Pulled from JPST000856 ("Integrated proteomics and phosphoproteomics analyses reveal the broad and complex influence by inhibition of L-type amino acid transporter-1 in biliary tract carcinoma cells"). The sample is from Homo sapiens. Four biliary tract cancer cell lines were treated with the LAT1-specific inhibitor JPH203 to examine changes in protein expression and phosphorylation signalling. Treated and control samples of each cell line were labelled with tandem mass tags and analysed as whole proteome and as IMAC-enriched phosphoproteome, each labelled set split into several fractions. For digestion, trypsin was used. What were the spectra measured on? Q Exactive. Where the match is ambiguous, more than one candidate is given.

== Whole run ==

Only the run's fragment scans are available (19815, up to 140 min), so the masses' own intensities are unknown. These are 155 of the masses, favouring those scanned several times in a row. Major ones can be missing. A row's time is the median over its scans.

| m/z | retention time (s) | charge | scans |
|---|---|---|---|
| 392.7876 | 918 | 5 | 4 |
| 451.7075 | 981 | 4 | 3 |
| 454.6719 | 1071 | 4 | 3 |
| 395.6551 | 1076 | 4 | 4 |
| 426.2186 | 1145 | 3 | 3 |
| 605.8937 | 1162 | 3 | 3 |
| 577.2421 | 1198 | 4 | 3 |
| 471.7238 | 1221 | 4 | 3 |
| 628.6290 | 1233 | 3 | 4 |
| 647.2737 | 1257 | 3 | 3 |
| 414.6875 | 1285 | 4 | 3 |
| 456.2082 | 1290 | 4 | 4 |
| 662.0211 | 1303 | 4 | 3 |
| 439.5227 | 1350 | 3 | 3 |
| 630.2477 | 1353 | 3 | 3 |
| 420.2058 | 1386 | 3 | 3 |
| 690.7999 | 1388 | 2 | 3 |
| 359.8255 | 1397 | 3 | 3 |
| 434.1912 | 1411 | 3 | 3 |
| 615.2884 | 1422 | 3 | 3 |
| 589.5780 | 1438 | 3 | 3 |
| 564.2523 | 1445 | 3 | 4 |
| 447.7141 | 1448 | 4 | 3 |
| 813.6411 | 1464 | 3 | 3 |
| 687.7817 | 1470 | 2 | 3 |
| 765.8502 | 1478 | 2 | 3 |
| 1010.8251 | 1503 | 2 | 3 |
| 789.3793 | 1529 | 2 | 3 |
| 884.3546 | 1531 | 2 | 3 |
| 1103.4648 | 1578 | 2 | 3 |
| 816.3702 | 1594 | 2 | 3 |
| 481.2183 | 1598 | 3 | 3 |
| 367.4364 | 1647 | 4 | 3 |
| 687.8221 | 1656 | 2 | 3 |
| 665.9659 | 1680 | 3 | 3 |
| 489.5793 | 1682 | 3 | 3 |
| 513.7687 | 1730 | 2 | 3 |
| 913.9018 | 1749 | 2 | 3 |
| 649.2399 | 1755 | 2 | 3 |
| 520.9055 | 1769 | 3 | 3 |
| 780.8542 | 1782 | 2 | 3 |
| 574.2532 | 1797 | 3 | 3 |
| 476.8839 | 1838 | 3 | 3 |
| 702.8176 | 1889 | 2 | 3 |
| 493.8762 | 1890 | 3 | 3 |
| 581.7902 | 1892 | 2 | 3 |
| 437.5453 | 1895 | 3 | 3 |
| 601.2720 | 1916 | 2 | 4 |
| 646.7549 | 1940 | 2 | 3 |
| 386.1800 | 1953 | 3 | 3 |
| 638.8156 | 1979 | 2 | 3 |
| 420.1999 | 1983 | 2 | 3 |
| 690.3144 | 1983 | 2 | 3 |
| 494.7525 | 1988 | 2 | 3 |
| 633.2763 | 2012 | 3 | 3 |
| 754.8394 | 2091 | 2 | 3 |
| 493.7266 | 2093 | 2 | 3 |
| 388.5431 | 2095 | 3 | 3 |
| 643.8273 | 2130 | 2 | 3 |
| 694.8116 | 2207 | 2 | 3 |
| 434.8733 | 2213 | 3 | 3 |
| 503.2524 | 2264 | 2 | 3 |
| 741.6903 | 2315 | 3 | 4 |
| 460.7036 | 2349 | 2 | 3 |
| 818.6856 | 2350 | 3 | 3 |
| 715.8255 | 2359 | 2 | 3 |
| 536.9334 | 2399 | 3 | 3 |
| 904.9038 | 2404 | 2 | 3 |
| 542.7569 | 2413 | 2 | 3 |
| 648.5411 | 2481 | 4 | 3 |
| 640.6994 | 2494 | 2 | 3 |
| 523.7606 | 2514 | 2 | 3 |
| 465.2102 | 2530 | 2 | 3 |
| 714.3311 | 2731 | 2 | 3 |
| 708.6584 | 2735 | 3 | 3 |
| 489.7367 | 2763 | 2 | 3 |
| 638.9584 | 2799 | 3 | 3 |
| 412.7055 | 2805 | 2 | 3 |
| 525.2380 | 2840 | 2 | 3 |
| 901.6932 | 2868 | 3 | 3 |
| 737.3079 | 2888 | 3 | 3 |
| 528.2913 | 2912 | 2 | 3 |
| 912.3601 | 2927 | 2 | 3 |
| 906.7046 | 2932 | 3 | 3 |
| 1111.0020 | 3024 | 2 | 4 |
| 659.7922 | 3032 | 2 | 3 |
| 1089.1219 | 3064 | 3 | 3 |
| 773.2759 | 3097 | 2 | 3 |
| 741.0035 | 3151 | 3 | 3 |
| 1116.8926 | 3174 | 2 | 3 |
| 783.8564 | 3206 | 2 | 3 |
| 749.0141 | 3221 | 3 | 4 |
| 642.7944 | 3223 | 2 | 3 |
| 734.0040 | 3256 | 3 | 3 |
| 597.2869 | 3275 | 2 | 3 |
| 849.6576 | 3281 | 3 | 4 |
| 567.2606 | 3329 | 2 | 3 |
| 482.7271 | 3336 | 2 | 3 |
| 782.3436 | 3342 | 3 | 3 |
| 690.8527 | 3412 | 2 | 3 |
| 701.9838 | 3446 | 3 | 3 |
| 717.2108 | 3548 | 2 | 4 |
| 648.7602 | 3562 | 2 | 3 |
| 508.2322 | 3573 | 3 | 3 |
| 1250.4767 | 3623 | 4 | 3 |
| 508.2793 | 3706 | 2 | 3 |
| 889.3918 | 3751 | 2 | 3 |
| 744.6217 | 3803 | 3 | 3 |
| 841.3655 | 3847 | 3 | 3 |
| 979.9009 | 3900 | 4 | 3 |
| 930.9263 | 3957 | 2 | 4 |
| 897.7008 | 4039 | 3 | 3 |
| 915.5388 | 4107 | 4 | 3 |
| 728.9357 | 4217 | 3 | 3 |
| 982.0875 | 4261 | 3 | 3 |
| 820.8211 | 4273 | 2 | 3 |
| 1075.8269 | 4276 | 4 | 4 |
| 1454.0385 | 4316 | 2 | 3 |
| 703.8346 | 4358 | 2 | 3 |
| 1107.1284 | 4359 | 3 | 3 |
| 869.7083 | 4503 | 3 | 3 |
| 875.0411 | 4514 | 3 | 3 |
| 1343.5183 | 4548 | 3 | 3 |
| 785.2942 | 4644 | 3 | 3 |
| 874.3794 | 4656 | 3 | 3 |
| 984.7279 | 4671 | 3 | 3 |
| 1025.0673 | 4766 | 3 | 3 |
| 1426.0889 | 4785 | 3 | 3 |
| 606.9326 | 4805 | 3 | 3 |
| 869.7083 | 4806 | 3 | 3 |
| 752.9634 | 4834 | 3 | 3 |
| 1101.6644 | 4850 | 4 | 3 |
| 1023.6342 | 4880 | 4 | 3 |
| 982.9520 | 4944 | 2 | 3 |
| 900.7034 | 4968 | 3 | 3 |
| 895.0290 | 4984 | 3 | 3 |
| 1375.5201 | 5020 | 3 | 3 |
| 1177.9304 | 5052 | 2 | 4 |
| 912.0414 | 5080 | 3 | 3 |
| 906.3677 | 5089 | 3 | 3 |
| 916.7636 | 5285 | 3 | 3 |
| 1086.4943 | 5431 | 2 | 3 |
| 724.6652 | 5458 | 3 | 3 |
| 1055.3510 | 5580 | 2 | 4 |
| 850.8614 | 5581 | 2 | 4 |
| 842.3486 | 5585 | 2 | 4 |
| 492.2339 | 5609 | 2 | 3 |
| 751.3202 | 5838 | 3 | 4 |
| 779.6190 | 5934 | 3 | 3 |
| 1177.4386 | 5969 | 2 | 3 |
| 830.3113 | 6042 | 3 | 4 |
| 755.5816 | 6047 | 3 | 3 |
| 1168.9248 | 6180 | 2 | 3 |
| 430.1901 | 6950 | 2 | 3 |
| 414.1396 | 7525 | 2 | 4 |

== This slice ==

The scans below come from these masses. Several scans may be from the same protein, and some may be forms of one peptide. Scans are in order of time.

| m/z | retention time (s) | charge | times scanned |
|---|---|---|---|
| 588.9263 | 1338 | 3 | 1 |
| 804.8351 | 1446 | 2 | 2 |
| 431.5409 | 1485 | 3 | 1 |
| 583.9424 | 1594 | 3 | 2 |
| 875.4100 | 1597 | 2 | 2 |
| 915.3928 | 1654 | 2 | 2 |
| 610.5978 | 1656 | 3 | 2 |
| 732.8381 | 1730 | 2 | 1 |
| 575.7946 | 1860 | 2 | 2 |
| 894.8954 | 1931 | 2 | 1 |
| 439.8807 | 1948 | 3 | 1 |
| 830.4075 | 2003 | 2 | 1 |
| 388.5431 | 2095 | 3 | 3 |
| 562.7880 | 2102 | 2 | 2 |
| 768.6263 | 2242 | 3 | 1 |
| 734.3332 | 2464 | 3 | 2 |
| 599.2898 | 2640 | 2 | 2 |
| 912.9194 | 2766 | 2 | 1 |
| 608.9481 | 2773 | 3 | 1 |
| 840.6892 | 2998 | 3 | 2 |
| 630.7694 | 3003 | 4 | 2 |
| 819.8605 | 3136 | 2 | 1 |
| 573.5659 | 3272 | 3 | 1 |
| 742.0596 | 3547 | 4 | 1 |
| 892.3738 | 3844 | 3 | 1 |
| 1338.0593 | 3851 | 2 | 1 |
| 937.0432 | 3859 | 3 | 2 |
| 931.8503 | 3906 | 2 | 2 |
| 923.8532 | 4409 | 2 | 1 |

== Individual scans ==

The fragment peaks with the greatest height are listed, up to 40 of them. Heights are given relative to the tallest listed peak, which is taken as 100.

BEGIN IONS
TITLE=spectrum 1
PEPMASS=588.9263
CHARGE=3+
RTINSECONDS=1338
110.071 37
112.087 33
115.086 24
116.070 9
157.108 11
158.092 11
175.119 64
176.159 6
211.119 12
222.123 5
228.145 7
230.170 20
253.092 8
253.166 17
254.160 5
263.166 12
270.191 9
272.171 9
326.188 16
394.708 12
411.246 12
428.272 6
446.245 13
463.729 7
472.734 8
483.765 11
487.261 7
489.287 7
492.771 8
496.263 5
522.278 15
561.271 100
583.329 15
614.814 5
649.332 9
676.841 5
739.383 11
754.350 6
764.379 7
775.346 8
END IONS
Peptide matches:
1. (tmt)-SEDARSS(ph)PS(ph)QRR: 0.55
2. (tmt)-SEDARS(ph)SPS(ph)QRR: 0.20
3. (tmt)-SEDARS(ph)S(ph)PSQRR: 0.15
Positional isomers that this scan does not fully resolve.
From: DNA replication licensing factor MCM4 (MCM4, P33991)
Fragment matches for the first candidate:
mz,ion
112.087,R-NH3 immonium
157.108,y1-H2O
158.092,y1-NH3
175.119,y1
230.170,tag ion
394.708,b5^2+
446.245,b2
472.734,b7-H3PO4^2+
561.271,b3

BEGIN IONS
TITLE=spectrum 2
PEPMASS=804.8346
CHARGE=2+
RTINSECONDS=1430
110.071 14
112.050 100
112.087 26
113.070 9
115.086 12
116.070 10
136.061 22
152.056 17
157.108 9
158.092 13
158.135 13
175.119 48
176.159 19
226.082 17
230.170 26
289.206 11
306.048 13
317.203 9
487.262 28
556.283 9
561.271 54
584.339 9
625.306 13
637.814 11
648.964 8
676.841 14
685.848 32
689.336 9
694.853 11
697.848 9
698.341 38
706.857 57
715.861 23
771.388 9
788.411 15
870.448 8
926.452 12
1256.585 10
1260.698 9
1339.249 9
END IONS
Peptide matches:
1. (tmt)-SEDARS(ph)S(ph)PSQR: 0.98
From: DNA replication licensing factor MCM4 (MCM4, P33991)
Fragment matches:
mz,ion
112.087,R-NH3 immonium
157.108,y1-H2O
158.092,y1-NH3
175.119,y1
230.170,tag ion
289.206,a1
317.203,b1
487.262,y4
556.283,y5-H3PO4
561.271,b3
771.388,b5-NH3
788.411,b5

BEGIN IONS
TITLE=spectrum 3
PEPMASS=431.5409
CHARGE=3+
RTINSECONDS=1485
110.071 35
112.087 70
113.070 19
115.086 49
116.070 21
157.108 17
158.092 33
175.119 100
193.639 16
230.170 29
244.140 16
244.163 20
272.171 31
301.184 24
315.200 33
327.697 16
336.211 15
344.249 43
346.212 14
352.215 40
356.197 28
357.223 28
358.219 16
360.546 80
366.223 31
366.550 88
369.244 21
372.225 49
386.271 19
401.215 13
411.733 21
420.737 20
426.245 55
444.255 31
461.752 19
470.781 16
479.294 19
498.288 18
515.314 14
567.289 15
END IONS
Peptide matches:
1. (tmt)-RERS(ph)LS(ph)R: 0.99
From: Serine/arginine-rich splicing factor 3 (SRSF3, P84103)
Fragment matches:
mz,ion
112.087,R-NH3 immonium
157.108,y1-H2O
158.092,y1-NH3
175.119,y1
193.639,b1^2+
230.170,tag ion
244.140,y2-H3PO4
327.697,b3-NH3^2+
336.211,b3^2+
357.223,y3-H3PO4
386.271,b1
498.288,b2-NH3
515.314,b2

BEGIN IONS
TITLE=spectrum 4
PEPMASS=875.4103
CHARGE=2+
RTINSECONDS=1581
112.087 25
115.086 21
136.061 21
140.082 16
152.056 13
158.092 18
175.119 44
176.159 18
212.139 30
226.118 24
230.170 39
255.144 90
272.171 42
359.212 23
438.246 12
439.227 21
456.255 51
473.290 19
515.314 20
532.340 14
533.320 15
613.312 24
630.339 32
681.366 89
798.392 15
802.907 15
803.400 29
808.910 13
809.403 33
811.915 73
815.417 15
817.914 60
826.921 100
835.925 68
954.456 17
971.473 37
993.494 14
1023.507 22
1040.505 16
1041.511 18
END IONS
Peptide matches:
1. (tmt)-ERDGQSS(ph)PQPSPR: 0.98
From: F-actin-uncapping protein LRRC16A (CARMIL1, Q5VZK9)
Fragment matches:
mz,ion
112.087,R-NH3 immonium
158.092,y1-NH3
175.119,y1
226.118,internal PQ
230.170,tag ion
255.144,y2-NH3
272.171,y2
359.212,b1
438.246,y4-H2O
439.227,y4-NH3
456.255,y4
515.314,b2
613.312,b3-NH3
630.339,b3
681.366,y6
798.392,b5-NH3
815.417,b5
971.473,b7-H3PO4

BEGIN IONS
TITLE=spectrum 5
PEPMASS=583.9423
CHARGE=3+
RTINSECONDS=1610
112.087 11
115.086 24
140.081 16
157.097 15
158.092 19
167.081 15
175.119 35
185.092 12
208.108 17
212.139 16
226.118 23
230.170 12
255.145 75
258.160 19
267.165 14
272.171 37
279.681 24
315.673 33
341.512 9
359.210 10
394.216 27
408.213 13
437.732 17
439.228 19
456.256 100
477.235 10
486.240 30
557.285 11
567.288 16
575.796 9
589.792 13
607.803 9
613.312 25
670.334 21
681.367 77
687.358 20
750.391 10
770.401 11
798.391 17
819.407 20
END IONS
The same neutral mass as scan 4, in a different charge state and at about the same time. The peaks in common include that scan's b1, y1, y2, y4 and y6.
Peptide matches:
1. (tmt)-ERDGQSS(ph)PQPSPR: 0.90
2. (tmt)-ERDGQS(ph)SPQPSPR: 0.05
Positional isomers that this scan does not fully resolve.
From: F-actin-uncapping protein LRRC16A (CARMIL1, Q5VZK9)
Fragment matches for the first candidate:
mz,ion
112.087,R-NH3 immonium
157.097,internal PS-CO
158.092,y1-NH3
167.081,internal PS-H2O
175.119,y1
185.092,internal PS
226.118,internal PQ
230.170,tag ion
255.145,y2-NH3
258.160,b2^2+
272.171,y2
315.673,b3^2+
359.210,b1
408.213,b5^2+
439.228,y4-NH3
456.256,y4
486.240,b7-H3PO4^2+
567.288,y5-NH3
613.312,b3-NH3
670.334,b4-NH3
681.367,y6
687.358,b4
750.391,y7-H3PO4
798.391,b5-NH3

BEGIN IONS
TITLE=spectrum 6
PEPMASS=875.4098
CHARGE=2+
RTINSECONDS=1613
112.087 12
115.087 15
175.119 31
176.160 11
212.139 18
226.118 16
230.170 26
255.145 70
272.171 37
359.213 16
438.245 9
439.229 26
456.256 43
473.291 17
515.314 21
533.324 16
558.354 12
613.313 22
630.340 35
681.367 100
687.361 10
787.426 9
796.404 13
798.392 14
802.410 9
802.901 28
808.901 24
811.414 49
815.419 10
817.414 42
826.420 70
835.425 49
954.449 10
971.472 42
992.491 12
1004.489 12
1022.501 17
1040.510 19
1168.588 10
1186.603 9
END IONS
The same neutral mass as scan 5, at another charge and at about the same time. Shared peaks include that scan's b1, b4, y1, y2, y4 and y6.
Peptide matches:
1. (tmt)-ERDGQSS(ph)PQPSPR: 0.95
From: F-actin-uncapping protein LRRC16A (CARMIL1, Q5VZK9)
Fragment matches:
mz,ion
112.087,R-NH3 immonium
175.119,y1
226.118,internal PQ
230.170,tag ion
255.145,y2-NH3
272.171,y2
359.213,b1
438.245,y4-H2O
439.229,y4-NH3
456.256,y4
515.314,b2
613.313,b3-NH3
630.340,b3
681.367,y6
687.361,b4
787.426,a5
798.392,b5-NH3
815.419,b5
826.420,p-H3PO4^2+
971.472,b7-H3PO4
1022.501,y10-H3PO4

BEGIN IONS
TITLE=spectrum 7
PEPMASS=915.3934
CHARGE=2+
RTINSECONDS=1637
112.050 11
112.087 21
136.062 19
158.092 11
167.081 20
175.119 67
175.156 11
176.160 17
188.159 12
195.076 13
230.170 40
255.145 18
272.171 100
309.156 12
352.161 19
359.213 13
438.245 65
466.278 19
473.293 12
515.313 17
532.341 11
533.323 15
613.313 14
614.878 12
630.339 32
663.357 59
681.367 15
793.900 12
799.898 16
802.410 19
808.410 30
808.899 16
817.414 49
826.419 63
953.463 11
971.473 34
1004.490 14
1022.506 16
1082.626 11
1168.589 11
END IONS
Relative to scan 4, this peptide measures about 79.97 Da heavier. Shared peaks include that scan's b1, b2, b3, y1 and y2.
Peptide matches:
1. (tmt)-ERDGQSS(ph)PQPS(ph)PR: 0.95
From: F-actin-uncapping protein LRRC16A (CARMIL1, Q5VZK9)
Fragment matches:
mz,ion
112.087,R-NH3 immonium
158.092,y1-NH3
175.119,y1
230.170,tag ion
255.145,y2-NH3
272.171,y2
359.213,b1
438.245,y4-H3PO4
515.313,b2
613.313,b3-NH3
630.339,b3
663.357,y6-H3PO4
971.473,b7-H3PO4

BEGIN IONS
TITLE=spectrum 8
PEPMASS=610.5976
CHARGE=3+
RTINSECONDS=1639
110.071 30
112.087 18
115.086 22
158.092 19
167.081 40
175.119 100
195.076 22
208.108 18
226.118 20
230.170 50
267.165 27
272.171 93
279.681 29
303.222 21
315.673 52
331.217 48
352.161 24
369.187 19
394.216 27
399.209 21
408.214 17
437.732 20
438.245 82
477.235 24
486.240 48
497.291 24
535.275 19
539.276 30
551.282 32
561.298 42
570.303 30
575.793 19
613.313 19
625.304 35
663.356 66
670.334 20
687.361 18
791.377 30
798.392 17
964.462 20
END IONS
Compared with scan 5, the neutral mass is about 79.97 Da heavier. The peaks in common include scan 5's b3^2+, b4, b5^2+, y1 and y2.
Peptide matches:
1. (tmt)-ERDGQSS(ph)PQPS(ph)PR: 0.90
2. (tmt)-ERDGQS(ph)SPQPS(ph)PR: 0.10
Positional isomers that this scan does not fully resolve.
From: F-actin-uncapping protein LRRC16A (CARMIL1, Q5VZK9)
Fragment matches for the first candidate:
mz,ion
112.087,R-NH3 immonium
158.092,y1-NH3
175.119,y1
226.118,internal PQ
230.170,tag ion
272.171,y2
315.673,b3^2+
331.217,a1
399.209,b5-H2O^2+
408.214,b5^2+
438.245,y4-H3PO4
486.240,b7-H3PO4^2+
613.313,b3-NH3
663.356,y6-H3PO4
670.334,b4-NH3
687.361,b4
798.392,b5-NH3

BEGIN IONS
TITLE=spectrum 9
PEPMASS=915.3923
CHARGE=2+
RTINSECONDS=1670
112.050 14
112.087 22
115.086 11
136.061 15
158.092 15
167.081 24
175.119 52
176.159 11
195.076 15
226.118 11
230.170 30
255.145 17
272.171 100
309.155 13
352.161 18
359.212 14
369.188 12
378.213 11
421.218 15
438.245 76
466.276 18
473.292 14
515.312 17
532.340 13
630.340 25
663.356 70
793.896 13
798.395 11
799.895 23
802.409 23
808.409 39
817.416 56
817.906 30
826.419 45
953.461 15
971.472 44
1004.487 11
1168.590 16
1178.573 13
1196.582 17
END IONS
The same precursor as scan 7. Recurring here: that scan's b1, b2, b3, y1 and y2.
Peptide matches:
1. (tmt)-ERDGQSS(ph)PQPS(ph)PR: 0.95
From: F-actin-uncapping protein LRRC16A (CARMIL1, Q5VZK9)
Fragment matches:
mz,ion
112.087,R-NH3 immonium
158.092,y1-NH3
175.119,y1
226.118,internal PQ
230.170,tag ion
255.145,y2-NH3
272.171,y2
359.212,b1
438.245,y4-H3PO4
515.312,b2
630.340,b3
663.356,y6-H3PO4
798.395,b5-NH3
971.472,b7-H3PO4
1196.582,b9-H3PO4

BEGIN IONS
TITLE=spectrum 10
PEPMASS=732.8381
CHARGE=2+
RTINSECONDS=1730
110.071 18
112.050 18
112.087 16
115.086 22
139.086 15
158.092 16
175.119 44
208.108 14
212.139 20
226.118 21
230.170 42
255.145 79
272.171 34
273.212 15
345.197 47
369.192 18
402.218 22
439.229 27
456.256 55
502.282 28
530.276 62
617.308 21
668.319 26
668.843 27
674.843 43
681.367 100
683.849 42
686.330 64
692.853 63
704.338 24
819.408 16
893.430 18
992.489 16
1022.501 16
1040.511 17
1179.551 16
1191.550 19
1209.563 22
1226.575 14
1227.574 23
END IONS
Against scan 6, this peptide measures about 285.14 Da lighter. The peaks in common include scan 6's y1, y2, y4 and y6. Shifted by that mass: scan 6's b3 to 345.197 (b1 here), b4 to 402.218 (b2 here), b5 to 530.276 (b3 here).
Peptide matches:
1. (tmt)-DGQSS(ph)PQPSPR: 0.98
From: F-actin-uncapping protein LRRC16A (CARMIL1, Q5VZK9)
Fragment matches:
mz,ion
112.087,R-NH3 immonium
158.092,y1-NH3
175.119,y1
226.118,internal PQ
230.170,tag ion
255.145,y2-NH3
272.171,y2
345.197,b1
402.218,b2
439.229,y4-NH3
456.256,y4
502.282,a3
530.276,b3
617.308,b4
681.367,y6
683.849,p-H3PO4^2+
686.330,b5-H3PO4
1022.501,y10-H3PO4

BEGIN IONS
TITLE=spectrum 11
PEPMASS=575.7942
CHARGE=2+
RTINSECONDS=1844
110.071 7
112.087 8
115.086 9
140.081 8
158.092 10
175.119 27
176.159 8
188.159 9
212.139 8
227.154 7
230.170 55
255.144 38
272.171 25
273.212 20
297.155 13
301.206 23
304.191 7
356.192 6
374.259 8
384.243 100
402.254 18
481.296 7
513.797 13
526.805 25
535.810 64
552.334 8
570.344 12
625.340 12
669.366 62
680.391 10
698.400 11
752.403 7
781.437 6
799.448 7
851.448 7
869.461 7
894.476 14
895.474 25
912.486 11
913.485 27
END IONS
Peptide matches:
1. (tmt)-AT(ph)PAQTPR: 0.98
From: DNA replication licensing factor MCM4 (MCM4, P33991)
Fragment matches:
mz,ion
112.087,R-NH3 immonium
158.092,y1-NH3
175.119,y1
230.170,tag ion
255.144,y2-NH3
272.171,y2
273.212,a1
297.155,internal PAQ
301.206,b1
356.192,y3-NH3
384.243,b2-H3PO4
481.296,b3-H3PO4
526.805,p-H3PO4^2+
552.334,b4-H3PO4
669.366,y6
680.391,b5-H3PO4
752.403,y7-H3PO4
781.437,b6-H3PO4

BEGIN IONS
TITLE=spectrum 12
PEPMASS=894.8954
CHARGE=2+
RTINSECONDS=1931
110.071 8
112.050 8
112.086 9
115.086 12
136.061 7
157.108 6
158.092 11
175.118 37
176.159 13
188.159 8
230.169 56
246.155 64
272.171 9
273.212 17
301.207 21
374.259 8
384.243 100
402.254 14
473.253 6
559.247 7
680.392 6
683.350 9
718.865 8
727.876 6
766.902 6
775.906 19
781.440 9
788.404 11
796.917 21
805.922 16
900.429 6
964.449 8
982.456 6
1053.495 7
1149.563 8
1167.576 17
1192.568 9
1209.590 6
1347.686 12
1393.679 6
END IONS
Peptide matches:
1. (tmt)-AT(ph)PAQTPRS(ph)EDAR: 0.85
2. (tmt)-ATPAQT(ph)PRS(ph)EDAR: 0.10
Positional isomers that this scan does not fully resolve.
From: DNA replication licensing factor MCM4 (MCM4, P33991)
Fragment matches for the first candidate:
mz,ion
112.086,R-NH3 immonium
157.108,y1-H2O
158.092,y1-NH3
175.118,y1
230.169,tag ion
246.155,y2
273.212,a1
301.207,b1
384.243,b2-H3PO4
559.247,y5-H3PO4
680.392,b5-H3PO4
781.440,b6-H3PO4
1209.590,y11-H3PO4

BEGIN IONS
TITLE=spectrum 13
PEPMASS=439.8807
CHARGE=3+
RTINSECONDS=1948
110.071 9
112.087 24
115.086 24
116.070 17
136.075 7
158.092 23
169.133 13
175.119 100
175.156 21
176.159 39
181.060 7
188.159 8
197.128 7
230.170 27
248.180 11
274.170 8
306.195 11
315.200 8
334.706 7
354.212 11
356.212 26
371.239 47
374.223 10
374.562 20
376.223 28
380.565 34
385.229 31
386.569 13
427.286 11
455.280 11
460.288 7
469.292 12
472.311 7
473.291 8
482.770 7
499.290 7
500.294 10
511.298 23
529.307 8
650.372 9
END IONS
Peptide matches:
1. (tmt)-S(ph)GVRGT(ph)PVR: 0.99
From: DNA replication licensing factor MCM4 (MCM4, P33991)
Fragment matches:
mz,ion
112.087,R-NH3 immonium
158.092,y1-NH3
175.119,y1
230.170,tag ion
306.195,b4-H3PO4^2+
334.706,b5-H3PO4^2+
354.212,y3-NH3
356.212,b2-H3PO4
371.239,y3
455.280,b3-H3PO4
511.298,y5-H3PO4

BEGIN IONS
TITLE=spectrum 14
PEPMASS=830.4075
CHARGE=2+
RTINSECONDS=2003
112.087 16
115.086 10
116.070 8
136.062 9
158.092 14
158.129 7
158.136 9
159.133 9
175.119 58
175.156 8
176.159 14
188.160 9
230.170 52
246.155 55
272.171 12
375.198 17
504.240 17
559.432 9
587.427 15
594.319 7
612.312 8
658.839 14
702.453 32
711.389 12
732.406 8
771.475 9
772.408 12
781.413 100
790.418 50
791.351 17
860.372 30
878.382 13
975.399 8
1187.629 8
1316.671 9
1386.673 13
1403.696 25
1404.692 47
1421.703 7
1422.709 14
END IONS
Peptide matches:
1. (tmt)-K(tmt)DS(ph)ASEEEAR: 0.98
From: Cell growth-regulating nucleolar protein (LYAR, Q9NX58)
Fragment matches:
mz,ion
112.087,R-NH3 immonium
158.092,y1-NH3
175.119,y1
230.170,tag ion
246.155,y2
375.198,y3
504.240,y4
559.432,a1
587.427,b1
594.319,b7-H3PO4^2+
658.839,b8-H3PO4^2+
702.453,b2
771.475,b3-H3PO4
781.413,p-H3PO4^2+
791.351,y7
860.372,y8-H3PO4
975.399,y9-H3PO4
1187.629,b7-H3PO4
1316.671,b8-H3PO4

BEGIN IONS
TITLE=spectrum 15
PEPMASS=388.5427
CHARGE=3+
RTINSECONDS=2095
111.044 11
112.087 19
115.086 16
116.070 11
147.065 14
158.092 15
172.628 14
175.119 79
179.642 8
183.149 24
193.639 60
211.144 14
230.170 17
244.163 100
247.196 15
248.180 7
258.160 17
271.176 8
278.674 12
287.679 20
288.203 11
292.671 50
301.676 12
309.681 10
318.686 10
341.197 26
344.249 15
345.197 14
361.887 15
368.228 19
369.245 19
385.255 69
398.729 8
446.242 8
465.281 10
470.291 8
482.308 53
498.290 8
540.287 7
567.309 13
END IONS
Peptide matches:
1. (tmt)-RES(ph)PPIR: 0.99
From: Nuclear receptor corepressor 1 (NCOR1, O75376)
Fragment matches:
mz,ion
112.087,R-NH3 immonium
158.092,y1-NH3
175.119,y1
183.149,internal PI-CO
193.639,b1^2+
211.144,internal PI
230.170,tag ion
258.160,b2^2+
271.176,y2-NH3
288.203,y2
292.671,b3-H3PO4^2+
341.197,b4-H3PO4^2+
368.228,y3-NH3
385.255,y3
465.281,y4-NH3
482.308,y4
498.290,b2-NH3

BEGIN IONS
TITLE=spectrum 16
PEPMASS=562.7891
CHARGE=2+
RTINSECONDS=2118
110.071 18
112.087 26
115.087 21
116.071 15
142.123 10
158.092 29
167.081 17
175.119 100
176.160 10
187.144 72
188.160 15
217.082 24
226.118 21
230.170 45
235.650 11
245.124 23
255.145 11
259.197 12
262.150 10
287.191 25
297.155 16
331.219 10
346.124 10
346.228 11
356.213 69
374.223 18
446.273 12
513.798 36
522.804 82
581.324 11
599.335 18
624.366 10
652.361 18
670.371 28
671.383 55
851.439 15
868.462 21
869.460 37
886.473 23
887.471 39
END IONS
Peptide matches:
1. (tmt)-GS(ph)PQAISR: 0.99
From: Protein ELYS (AHCTF1, Q8WYP5)
Fragment matches:
mz,ion
112.087,R-NH3 immonium
158.092,y1-NH3
175.119,y1
230.170,tag ion
245.124,y2-NH3
259.197,a1
262.150,y2
287.191,b1
297.155,internal PQA
356.213,b2-H3PO4
446.273,y4
513.798,p-H3PO4^2+
581.324,b4-H3PO4
652.361,b5-H3PO4
671.383,y6

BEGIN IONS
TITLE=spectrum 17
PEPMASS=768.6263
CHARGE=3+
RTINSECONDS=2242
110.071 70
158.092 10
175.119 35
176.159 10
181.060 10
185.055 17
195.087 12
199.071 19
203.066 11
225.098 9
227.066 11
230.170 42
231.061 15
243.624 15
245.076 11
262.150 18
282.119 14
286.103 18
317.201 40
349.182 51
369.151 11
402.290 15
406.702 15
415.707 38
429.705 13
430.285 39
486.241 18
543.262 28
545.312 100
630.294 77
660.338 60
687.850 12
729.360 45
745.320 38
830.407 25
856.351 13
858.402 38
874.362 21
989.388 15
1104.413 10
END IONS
Peptide matches:
1. (tmt)-SLDDS(ph)EEDDDEDSGHSSR: 0.99
From: Polycystin-2 (PKD2, Q13563)
Fragment matches:
mz,ion
110.071,H immonium
158.092,y1-NH3
175.119,y1
185.055,internal DS-H2O
195.087,internal GH
203.066,internal DS
225.098,internal HS
227.066,internal ED-H2O
230.170,tag ion
231.061,internal DD
243.624,y4^2+
245.076,internal ED
262.150,y2
282.119,internal SGH
317.201,b1
349.182,y3
369.151,internal SGHS
402.290,a2
430.285,b2
486.241,y4
543.262,y5
545.312,b3
630.294,y6
660.338,b4
729.360,b5-H3PO4
745.320,y7
856.351,y8-H2O
858.402,b6-H3PO4
874.362,y8
989.388,y9
1104.413,y10

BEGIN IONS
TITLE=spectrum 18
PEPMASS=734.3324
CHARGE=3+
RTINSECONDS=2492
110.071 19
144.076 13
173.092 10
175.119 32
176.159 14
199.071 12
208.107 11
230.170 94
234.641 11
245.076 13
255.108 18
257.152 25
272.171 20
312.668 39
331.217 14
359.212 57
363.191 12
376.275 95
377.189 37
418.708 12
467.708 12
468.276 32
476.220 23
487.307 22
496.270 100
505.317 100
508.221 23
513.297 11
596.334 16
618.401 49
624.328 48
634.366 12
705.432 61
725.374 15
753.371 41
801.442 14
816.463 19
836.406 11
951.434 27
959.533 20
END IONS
Peptide matches:
1. (tmt)-EHQEM(ox)DEGS(ph)QSLEK(tmt): 0.99
From: Protein ELYS (AHCTF1, Q8WYP5)
Fragment matches:
mz,ion
110.071,H immonium
230.170,tag ion
245.076,internal DE
312.668,b3^2+
331.217,a1
359.212,b1
376.275,y1
377.189,b4^2+
468.276,a2
487.307,y2-H2O
496.270,b2
505.317,y2
508.221,b6^2+
596.334,a3
618.401,y3
624.328,b3
705.432,y4
725.374,a4
753.371,b4
816.463,y5-NH3
836.406,b5-CH4SO
951.434,b6-CH4SO
959.533,y7-H3PO4

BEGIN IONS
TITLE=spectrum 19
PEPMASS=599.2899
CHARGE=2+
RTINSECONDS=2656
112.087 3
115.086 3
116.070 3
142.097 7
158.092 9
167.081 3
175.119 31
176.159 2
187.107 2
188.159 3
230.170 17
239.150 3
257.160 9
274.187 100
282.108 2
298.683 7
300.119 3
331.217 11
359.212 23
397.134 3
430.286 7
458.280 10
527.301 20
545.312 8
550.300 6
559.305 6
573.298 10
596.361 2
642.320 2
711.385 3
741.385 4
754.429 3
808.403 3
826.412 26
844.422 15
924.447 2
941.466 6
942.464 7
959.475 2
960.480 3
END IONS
Peptide matches:
1. (tmt)-EVS(ph)PSDVR: 0.90
2. (tmt)-EVSPS(ph)DVR: 0.05
Positional isomers that this scan does not fully resolve.
From: Protein ELYS (AHCTF1, Q8WYP5)
Fragment matches for the first candidate:
mz,ion
112.087,R-NH3 immonium
158.092,y1-NH3
175.119,y1
230.170,tag ion
257.160,y2-NH3
274.187,y2
282.108,internal PSD-H2O
300.119,internal PSD
331.217,a1
359.212,b1
430.286,a2
458.280,b2
527.301,b3-H3PO4
550.300,p-H3PO4^2+
573.298,y5
642.320,y6-H3PO4
711.385,b5-H3PO4
741.385,y7-H3PO4
826.412,b6-H3PO4

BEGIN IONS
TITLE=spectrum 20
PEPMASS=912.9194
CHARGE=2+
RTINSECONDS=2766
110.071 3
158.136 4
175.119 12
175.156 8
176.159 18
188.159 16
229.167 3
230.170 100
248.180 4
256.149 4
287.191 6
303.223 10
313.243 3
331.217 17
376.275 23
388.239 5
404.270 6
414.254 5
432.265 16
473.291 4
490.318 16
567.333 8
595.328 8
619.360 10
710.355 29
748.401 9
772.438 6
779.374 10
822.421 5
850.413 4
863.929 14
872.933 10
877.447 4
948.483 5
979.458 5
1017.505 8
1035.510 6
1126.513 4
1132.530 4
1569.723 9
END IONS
Peptide matches:
1. (tmt)-TTYDS(ph)AEEENK(tmt): 0.99
From: Claspin (CLSPN, Q9HAW4)
Fragment matches:
mz,ion
230.170,tag ion
303.223,a1
331.217,b1
376.275,y1
404.270,a2
414.254,b2-H2O
432.265,b2
473.291,y2-NH3
490.318,y2
567.333,a3
595.328,b3
619.360,y3
710.355,b4
748.401,y4
779.374,b5-H3PO4
850.413,b6-H3PO4
863.929,p-H3PO4^2+
877.447,y5
948.483,y6
979.458,b7-H3PO4
1017.505,y7-H3PO4
1132.530,y8-H3PO4

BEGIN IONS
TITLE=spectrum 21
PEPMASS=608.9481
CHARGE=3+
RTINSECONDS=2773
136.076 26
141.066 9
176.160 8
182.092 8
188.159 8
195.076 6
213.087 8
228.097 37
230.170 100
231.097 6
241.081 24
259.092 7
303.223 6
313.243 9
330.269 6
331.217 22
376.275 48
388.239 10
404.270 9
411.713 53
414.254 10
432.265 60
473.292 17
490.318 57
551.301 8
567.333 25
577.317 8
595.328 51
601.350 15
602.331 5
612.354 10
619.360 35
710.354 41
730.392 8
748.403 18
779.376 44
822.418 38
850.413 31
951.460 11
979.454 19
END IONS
Same neutral mass as scan 20, in a different charge state and at about the same time. Shared peaks include that scan's b1, b2, b3, b4, y1, y2, y3 and y4.
Peptide matches:
1. (tmt)-TTYDS(ph)AEEENK(tmt): 0.99
From: Claspin (CLSPN, Q9HAW4)
Fragment matches:
mz,ion
136.076,Y immonium
230.170,tag ion
231.097,internal EE-CO
241.081,internal EE-H2O
259.092,internal EE
303.223,a1
331.217,b1
376.275,y1
404.270,a2
414.254,b2-H2O
432.265,b2
473.292,y2-NH3
490.318,y2
567.333,a3
577.317,b3-H2O
595.328,b3
601.350,y3-H2O
602.331,y3-NH3
619.360,y3
710.354,b4
730.392,y4-H2O
748.403,y4
779.376,b5-H3PO4
850.413,b6-H3PO4
979.454,b7-H3PO4

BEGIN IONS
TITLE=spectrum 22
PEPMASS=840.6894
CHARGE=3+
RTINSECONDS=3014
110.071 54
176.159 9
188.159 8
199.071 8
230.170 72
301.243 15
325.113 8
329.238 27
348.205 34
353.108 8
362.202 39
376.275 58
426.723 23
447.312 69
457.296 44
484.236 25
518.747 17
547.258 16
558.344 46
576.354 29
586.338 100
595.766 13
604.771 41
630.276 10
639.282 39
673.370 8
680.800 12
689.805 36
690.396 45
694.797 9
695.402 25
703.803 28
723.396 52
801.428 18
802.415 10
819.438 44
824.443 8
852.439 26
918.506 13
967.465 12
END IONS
Peptide matches:
1. (tmt)-VQEHEDS(ph)GDS(ph)EVENEAK(tmt): 0.99
From: U3 small nucleolar RNA-associated protein 18 homolog (UTP18, Q9Y5J1)
Fragment matches:
mz,ion
110.071,H immonium
230.170,tag ion
301.243,a1
329.238,b1
362.202,b4^2+
376.275,y1
426.723,b5^2+
447.312,y2
457.296,b2
484.236,b6^2+
518.747,b7-H3PO4^2+
547.258,b8-H3PO4^2+
558.344,a3
576.354,y3
586.338,b3
604.771,b9-H3PO4^2+
673.370,y4-NH3
690.396,y4
695.402,a4
723.396,b4
801.428,y5-H2O
802.415,y5-NH3
819.438,y5
824.443,a5
852.439,b5
918.506,y6
967.465,b6

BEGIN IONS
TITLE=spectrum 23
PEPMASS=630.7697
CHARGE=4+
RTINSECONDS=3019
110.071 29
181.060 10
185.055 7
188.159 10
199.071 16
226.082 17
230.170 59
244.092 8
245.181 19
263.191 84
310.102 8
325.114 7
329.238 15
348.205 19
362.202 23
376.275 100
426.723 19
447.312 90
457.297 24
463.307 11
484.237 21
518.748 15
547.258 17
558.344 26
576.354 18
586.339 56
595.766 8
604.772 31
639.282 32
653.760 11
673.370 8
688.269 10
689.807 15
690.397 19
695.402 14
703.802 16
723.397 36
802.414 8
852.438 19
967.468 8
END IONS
The same neutral mass as scan 22, in a different charge state and at about the same time. Recurring here: that scan's b5, b5^2+, b6, b6^2+, y1, y2, y3 and y4.
Peptide matches:
1. (tmt)-VQEHEDS(ph)GDS(ph)EVENEAK(tmt): 0.99
From: U3 small nucleolar RNA-associated protein 18 homolog (UTP18, Q9Y5J1)
Fragment matches:
mz,ion
110.071,H immonium
226.082,internal EN-H2O
230.170,tag ion
244.092,internal EN
329.238,b1
362.202,b4^2+
376.275,y1
426.723,b5^2+
447.312,y2
457.297,b2
484.237,b6^2+
518.748,b7-H3PO4^2+
547.258,b8-H3PO4^2+
558.344,a3
576.354,y3
586.339,b3
604.772,b9-H3PO4^2+
653.760,b9^2+
673.370,y4-NH3
688.269,b10-H3PO4^2+
690.397,y4
695.402,a4
723.397,b4
802.414,y5-NH3
852.438,b5
967.468,b6

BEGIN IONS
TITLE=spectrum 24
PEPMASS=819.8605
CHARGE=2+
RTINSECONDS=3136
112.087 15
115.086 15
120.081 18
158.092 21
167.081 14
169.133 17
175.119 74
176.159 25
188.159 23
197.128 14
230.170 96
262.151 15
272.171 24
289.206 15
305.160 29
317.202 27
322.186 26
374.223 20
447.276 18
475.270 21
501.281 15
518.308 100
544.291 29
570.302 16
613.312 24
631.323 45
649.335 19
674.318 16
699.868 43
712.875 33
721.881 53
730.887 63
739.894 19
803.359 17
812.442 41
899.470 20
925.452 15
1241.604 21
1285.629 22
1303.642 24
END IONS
Peptide matches:
1. (tmt)-SGTS(ph)SPQS(ph)PVFR: 0.80
2. (tmt)-SGTSS(ph)PQS(ph)PVFR: 0.20
Positional isomers that this scan does not fully resolve.
From: Actin filament-associated protein 1 (AFAP1, Q8N556)
Fragment matches for the first candidate:
mz,ion
112.087,R-NH3 immonium
120.081,F immonium
158.092,y1-NH3
169.133,internal PV-CO
175.119,y1
197.128,internal PV
230.170,tag ion
289.206,a1
305.160,y2-NH3
317.202,b1
322.186,y2
374.223,b2
447.276,a3
475.270,b3
501.281,y4-NH3
518.308,y4
544.291,b4-H3PO4
631.323,b5-H3PO4
812.442,y7-H3PO4
899.470,y8-H3PO4

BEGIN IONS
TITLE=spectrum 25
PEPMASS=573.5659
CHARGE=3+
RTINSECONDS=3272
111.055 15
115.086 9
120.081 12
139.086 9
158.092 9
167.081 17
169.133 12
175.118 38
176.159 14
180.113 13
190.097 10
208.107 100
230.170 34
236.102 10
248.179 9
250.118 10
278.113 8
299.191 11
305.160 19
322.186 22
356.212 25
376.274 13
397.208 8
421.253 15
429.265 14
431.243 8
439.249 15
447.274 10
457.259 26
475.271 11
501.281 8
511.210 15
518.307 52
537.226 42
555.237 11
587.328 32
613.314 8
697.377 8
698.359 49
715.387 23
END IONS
Peptide matches:
1. (tmt)-S(ph)GTSS(ph)PQS(ph)PVFR: 0.60
2. (tmt)-S(ph)GTS(ph)SPQS(ph)PVFR: 0.15
3. (tmt)-SGTS(ph)S(ph)PQS(ph)PVFR: 0.05
Positional isomers that this scan does not fully resolve.
From: Actin filament-associated protein 1 (AFAP1, Q8N556), if the peptide is right
Fragment matches for the first candidate:
mz,ion
120.081,F immonium
158.092,y1-NH3
175.118,y1
230.170,tag ion
305.160,y2-NH3
322.186,y2
356.212,b2-H3PO4
421.253,y3
457.259,b3-H3PO4
501.281,y4-NH3
518.307,y4
537.226,b3-H2O
555.237,b3
587.328,y5-H3PO4
715.387,y6-H3PO4

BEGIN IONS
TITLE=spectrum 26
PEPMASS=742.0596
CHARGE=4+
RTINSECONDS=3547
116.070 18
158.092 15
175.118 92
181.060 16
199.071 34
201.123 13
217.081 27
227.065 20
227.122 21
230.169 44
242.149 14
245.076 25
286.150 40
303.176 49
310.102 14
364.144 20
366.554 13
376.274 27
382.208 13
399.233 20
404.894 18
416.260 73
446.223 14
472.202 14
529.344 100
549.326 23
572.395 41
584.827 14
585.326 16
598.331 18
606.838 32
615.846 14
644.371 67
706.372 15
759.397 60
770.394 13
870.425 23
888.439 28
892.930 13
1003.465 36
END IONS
Peptide matches:
1. (tmt)-RK(tmt)TS(ph)S(ph)DDES(ph)EEDEDDLLQR: 0.30
2. (tmt)-RK(tmt)T(ph)S(ph)S(ph)DDESEEDEDDLLQR: 0.25
3. (tmt)-RK(tmt)T(ph)SS(ph)DDES(ph)EEDEDDLLQR: 0.15
4. (tmt)-RK(tmt)T(ph)S(ph)SDDES(ph)EEDEDDLLQR: 0.15
Positional isomers that this scan does not fully resolve.
From: U3 small nucleolar RNA-associated protein 18 homolog (UTP18, Q9Y5J1), if the peptide is right
Fragment matches for the first candidate:
mz,ion
158.092,y1-NH3
175.118,y1
217.081,internal DE-CO
227.065,internal DE-H2O
230.169,tag ion
242.149,internal LQ
245.076,internal DE
286.150,y2-NH3
303.176,y2
399.233,y3-NH3
416.260,y3
529.344,y4
644.371,y5
759.397,y6
870.425,y7-H2O
888.439,y7
1003.465,y8

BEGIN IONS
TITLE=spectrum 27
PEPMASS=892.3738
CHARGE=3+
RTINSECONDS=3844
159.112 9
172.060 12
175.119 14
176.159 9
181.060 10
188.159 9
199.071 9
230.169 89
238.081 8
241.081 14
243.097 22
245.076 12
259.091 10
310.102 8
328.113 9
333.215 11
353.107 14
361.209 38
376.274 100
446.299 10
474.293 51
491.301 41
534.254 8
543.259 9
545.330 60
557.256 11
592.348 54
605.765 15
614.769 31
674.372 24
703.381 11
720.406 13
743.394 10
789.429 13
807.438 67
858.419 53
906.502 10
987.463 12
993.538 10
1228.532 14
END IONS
Peptide matches:
1. (tmt)-MLAES(ph)DES(ph)GDEESVSQTDK(tmt): 0.95
2. (tmt)-MLAES(ph)DESGDEES(ph)VSQTDK(tmt): 0.05
Positional isomers that this scan does not fully resolve.
From: Oxysterol-binding protein 1 (OSBP, P22059)
Fragment matches for the first candidate:
mz,ion
230.169,tag ion
241.081,internal EE-H2O
245.076,internal DE
259.091,internal EE
333.215,a1
361.209,b1
376.274,y1
446.299,a2
474.293,b2
491.301,y2
545.330,b3
592.348,y3
674.372,b4
703.381,y4-NH3
720.406,y4
743.394,b5-H3PO4
789.429,y5-H2O
807.438,y5
858.419,b6-H3PO4
906.502,y6
987.463,b7-H3PO4
993.538,y7

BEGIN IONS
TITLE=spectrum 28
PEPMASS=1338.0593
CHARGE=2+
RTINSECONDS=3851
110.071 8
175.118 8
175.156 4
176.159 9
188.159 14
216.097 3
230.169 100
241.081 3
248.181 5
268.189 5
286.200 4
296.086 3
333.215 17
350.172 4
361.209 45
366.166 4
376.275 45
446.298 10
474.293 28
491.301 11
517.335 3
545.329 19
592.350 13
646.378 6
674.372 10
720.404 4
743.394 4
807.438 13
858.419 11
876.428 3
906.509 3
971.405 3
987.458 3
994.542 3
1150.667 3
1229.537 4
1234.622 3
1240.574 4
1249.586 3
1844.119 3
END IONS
Peptide matches:
1. (tmt)-MLAESDES(ph)GDEES(ph)VSQTDK(tmt): 0.35
2. (tmt)-MLAES(ph)DESGDEES(ph)VSQTDK(tmt): 0.30
3. (tmt)-MLAES(ph)DES(ph)GDEESVSQTDK(tmt): 0.30
Positional isomers that this scan does not fully resolve.
From: Oxysterol-binding protein 1 (OSBP, P22059)
Fragment matches for the first candidate:
mz,ion
216.097,internal SQ
230.169,tag ion
333.215,a1
361.209,b1
376.275,y1
446.298,a2
474.293,b2
491.301,y2
517.335,a3
545.329,b3
592.350,y3
646.378,a4
674.372,b4
720.404,y4
743.394,b5-H2O
807.438,y5
858.419,b6-H2O
876.428,b6
906.509,y6
987.458,b7-H2O

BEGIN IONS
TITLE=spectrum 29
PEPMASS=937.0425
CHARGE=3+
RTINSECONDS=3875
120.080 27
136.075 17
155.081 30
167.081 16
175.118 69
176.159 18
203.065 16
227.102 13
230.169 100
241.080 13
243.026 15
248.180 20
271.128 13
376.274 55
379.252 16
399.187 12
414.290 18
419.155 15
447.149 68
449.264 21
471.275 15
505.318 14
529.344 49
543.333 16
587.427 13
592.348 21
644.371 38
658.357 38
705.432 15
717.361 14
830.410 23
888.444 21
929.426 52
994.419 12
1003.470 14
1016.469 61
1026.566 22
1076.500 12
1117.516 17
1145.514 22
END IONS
Peptide matches:
1. (tmt)-K(tmt)TS(ph)S(ph)DDES(ph)EEDEDDLLQR: 0.65
2. (tmt)-K(tmt)T(ph)SS(ph)DDES(ph)EEDEDDLLQR: 0.15
Positional isomers that this scan does not fully resolve.
From: U3 small nucleolar RNA-associated protein 18 homolog (UTP18, Q9Y5J1), if the peptide is right
Fragment matches for the first candidate:
mz,ion
175.118,y1
230.169,tag ion
379.252,b3-H3PO4^2+
529.344,y4
587.427,b1
644.371,y5
888.444,y7
1003.470,y8

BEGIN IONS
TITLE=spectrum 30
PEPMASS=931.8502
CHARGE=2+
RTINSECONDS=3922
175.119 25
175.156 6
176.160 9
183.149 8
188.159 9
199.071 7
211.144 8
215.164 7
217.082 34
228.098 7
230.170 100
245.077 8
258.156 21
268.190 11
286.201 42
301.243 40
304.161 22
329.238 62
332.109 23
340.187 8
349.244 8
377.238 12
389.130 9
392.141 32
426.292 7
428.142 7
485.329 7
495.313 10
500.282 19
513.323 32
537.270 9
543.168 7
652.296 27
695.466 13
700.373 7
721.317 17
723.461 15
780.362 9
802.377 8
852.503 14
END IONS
Peptide matches:
1. (tmt)-FC(cam)DS(ph)PTS(ph)DLEM(ox)R: 0.55
2. (tmt)-FC(cam)DS(ph)PT(ph)SDLEM(ox)R: 0.30
Positional isomers that this scan does not fully resolve.
From: Zinc finger protein 609 (ZNF609, O15014)
Fragment matches for the first candidate:
mz,ion
175.119,y1
230.170,tag ion
258.156,y2-CH4SO
349.244,a1
377.238,b1
500.282,y4-CH4SO
537.270,b2
652.296,b3
721.317,b4-H3PO4

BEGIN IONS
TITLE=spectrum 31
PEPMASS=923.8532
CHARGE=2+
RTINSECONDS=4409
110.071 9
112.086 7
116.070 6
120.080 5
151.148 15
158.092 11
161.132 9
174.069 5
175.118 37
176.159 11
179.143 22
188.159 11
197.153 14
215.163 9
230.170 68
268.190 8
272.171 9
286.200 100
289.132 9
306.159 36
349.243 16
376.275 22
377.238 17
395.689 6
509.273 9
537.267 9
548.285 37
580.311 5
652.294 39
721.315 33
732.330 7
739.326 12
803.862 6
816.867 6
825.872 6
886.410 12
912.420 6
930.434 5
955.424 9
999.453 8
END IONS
Peptide matches:
1. (tmt)-FC(cam)DS(ph)PTS(ph)DLEMR: 0.60
2. (tmt)-FC(cam)DSPT(ph)S(ph)DLEMR: 0.30
3. (tmt)-FC(cam)DS(ph)PT(ph)SDLEMR: 0.10
Positional isomers that this scan does not fully resolve.
From: Zinc finger protein 609 (ZNF609, O15014)
Fragment matches for the first candidate:
mz,ion
112.086,R-NH3 immonium
120.080,F immonium
158.092,y1-NH3
175.118,y1
230.170,tag ion
289.132,y2-NH3
306.159,y2
349.243,a1
377.238,b1
509.273,a2
537.267,b2
548.285,y4
652.294,b3
721.315,b4-H3PO4
732.330,y6-H3PO4
930.434,y8-H3PO4

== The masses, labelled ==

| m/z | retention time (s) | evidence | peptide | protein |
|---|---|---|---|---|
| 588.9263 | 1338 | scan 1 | (tmt)-SEDARSS(ph)PS(ph)QRR (site uncertain) | MCM4 |
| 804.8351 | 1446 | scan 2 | (tmt)-SEDARS(ph)S(ph)PSQR | MCM4 |
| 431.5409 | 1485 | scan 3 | (tmt)-RERS(ph)LS(ph)R | SRSF3 |
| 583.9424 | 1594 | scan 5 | (tmt)-ERDGQSS(ph)PQPSPR (site uncertain) | CARMIL1 |
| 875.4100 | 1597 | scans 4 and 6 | (tmt)-ERDGQSS(ph)PQPSPR | CARMIL1 |
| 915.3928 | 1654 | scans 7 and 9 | (tmt)-ERDGQSS(ph)PQPS(ph)PR | CARMIL1 |
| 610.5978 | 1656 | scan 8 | (tmt)-ERDGQSS(ph)PQPS(ph)PR (site uncertain) | CARMIL1 |
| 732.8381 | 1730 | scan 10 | (tmt)-DGQSS(ph)PQPSPR | CARMIL1 |
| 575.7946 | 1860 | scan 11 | (tmt)-AT(ph)PAQTPR | MCM4 |
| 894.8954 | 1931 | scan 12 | (tmt)-AT(ph)PAQTPRS(ph)EDAR (site uncertain) | MCM4 |
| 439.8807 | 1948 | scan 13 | (tmt)-S(ph)GVRGT(ph)PVR | MCM4 |
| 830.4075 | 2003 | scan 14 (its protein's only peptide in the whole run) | (tmt)-K(tmt)DS(ph)ASEEEAR | LYAR (rests on one peptide) |
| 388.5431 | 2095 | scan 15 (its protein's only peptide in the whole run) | (tmt)-RES(ph)PPIR | NCOR1 (rests on one peptide) |
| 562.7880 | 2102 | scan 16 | (tmt)-GS(ph)PQAISR | AHCTF1 |
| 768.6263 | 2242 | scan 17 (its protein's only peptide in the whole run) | (tmt)-SLDDS(ph)EEDDDEDSGHSSR | PKD2 (rests on one peptide) |
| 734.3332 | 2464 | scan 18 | (tmt)-EHQEM(ox)DEGS(ph)QSLEK(tmt) | AHCTF1 |
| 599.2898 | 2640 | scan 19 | (tmt)-EVS(ph)PSDVR (site uncertain) | AHCTF1 |
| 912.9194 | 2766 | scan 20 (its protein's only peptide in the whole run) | (tmt)-TTYDS(ph)AEEENK(tmt) | CLSPN (rests on one peptide) |
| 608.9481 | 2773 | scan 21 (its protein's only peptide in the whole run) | (tmt)-TTYDS(ph)AEEENK(tmt) | CLSPN (rests on one peptide) |
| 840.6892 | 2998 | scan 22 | (tmt)-VQEHEDS(ph)GDS(ph)EVENEAK(tmt) | UTP18 |
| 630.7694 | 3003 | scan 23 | (tmt)-VQEHEDS(ph)GDS(ph)EVENEAK(tmt) | UTP18 |
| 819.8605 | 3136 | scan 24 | (tmt)-SGTS(ph)SPQS(ph)PVFR (site uncertain) | AFAP1 |
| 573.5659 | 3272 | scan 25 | (tmt)-S(ph)GTSS(ph)PQS(ph)PVFR (uncertain) | AFAP1, if the peptide is right |
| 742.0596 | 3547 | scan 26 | (tmt)-RK(tmt)TS(ph)S(ph)DDES(ph)EEDEDDLLQR (only a guess) | UTP18, if the peptide is right |
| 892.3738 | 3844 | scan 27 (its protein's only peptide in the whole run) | (tmt)-MLAES(ph)DES(ph)GDEESVSQTDK(tmt) (site uncertain) | OSBP (rests on one peptide) |
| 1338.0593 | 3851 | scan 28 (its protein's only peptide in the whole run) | (tmt)-MLAESDES(ph)GDEES(ph)VSQTDK(tmt) (site uncertain) | OSBP (rests on one peptide) |
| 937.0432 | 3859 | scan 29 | (tmt)-K(tmt)TS(ph)S(ph)DDES(ph)EEDEDDLLQR (uncertain) | UTP18, if the peptide is right |
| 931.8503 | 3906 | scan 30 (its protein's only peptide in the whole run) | (tmt)-FC(cam)DS(ph)PTS(ph)DLEM(ox)R (site uncertain) | ZNF609 (rests on one peptide) |
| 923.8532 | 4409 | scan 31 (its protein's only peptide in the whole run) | (tmt)-FC(cam)DS(ph)PTS(ph)DLEMR (site uncertain) | ZNF609 (rests on one peptide) |

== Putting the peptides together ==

- Scans 1, 2, 11, 12 and 13: 5 peptides of DNA replication licensing factor MCM4 (MCM4, P33991). These scans cover residues 18-37 and 105-113 of its 863 residues.
- Scans 4, 5, 6, 7, 8, 9 and 10: 2 peptides of F-actin-uncapping protein LRRC16A (CARMIL1, Q5VZK9). These scans cover residues 1309-1321 of its 1371 residues.
- Scans 16, 18 and 19: 3 peptides of Protein ELYS (AHCTF1, Q8WYP5). These scans cover residues 1159-1166, 1287-1300 and 1942-1949 of its 2266 residues.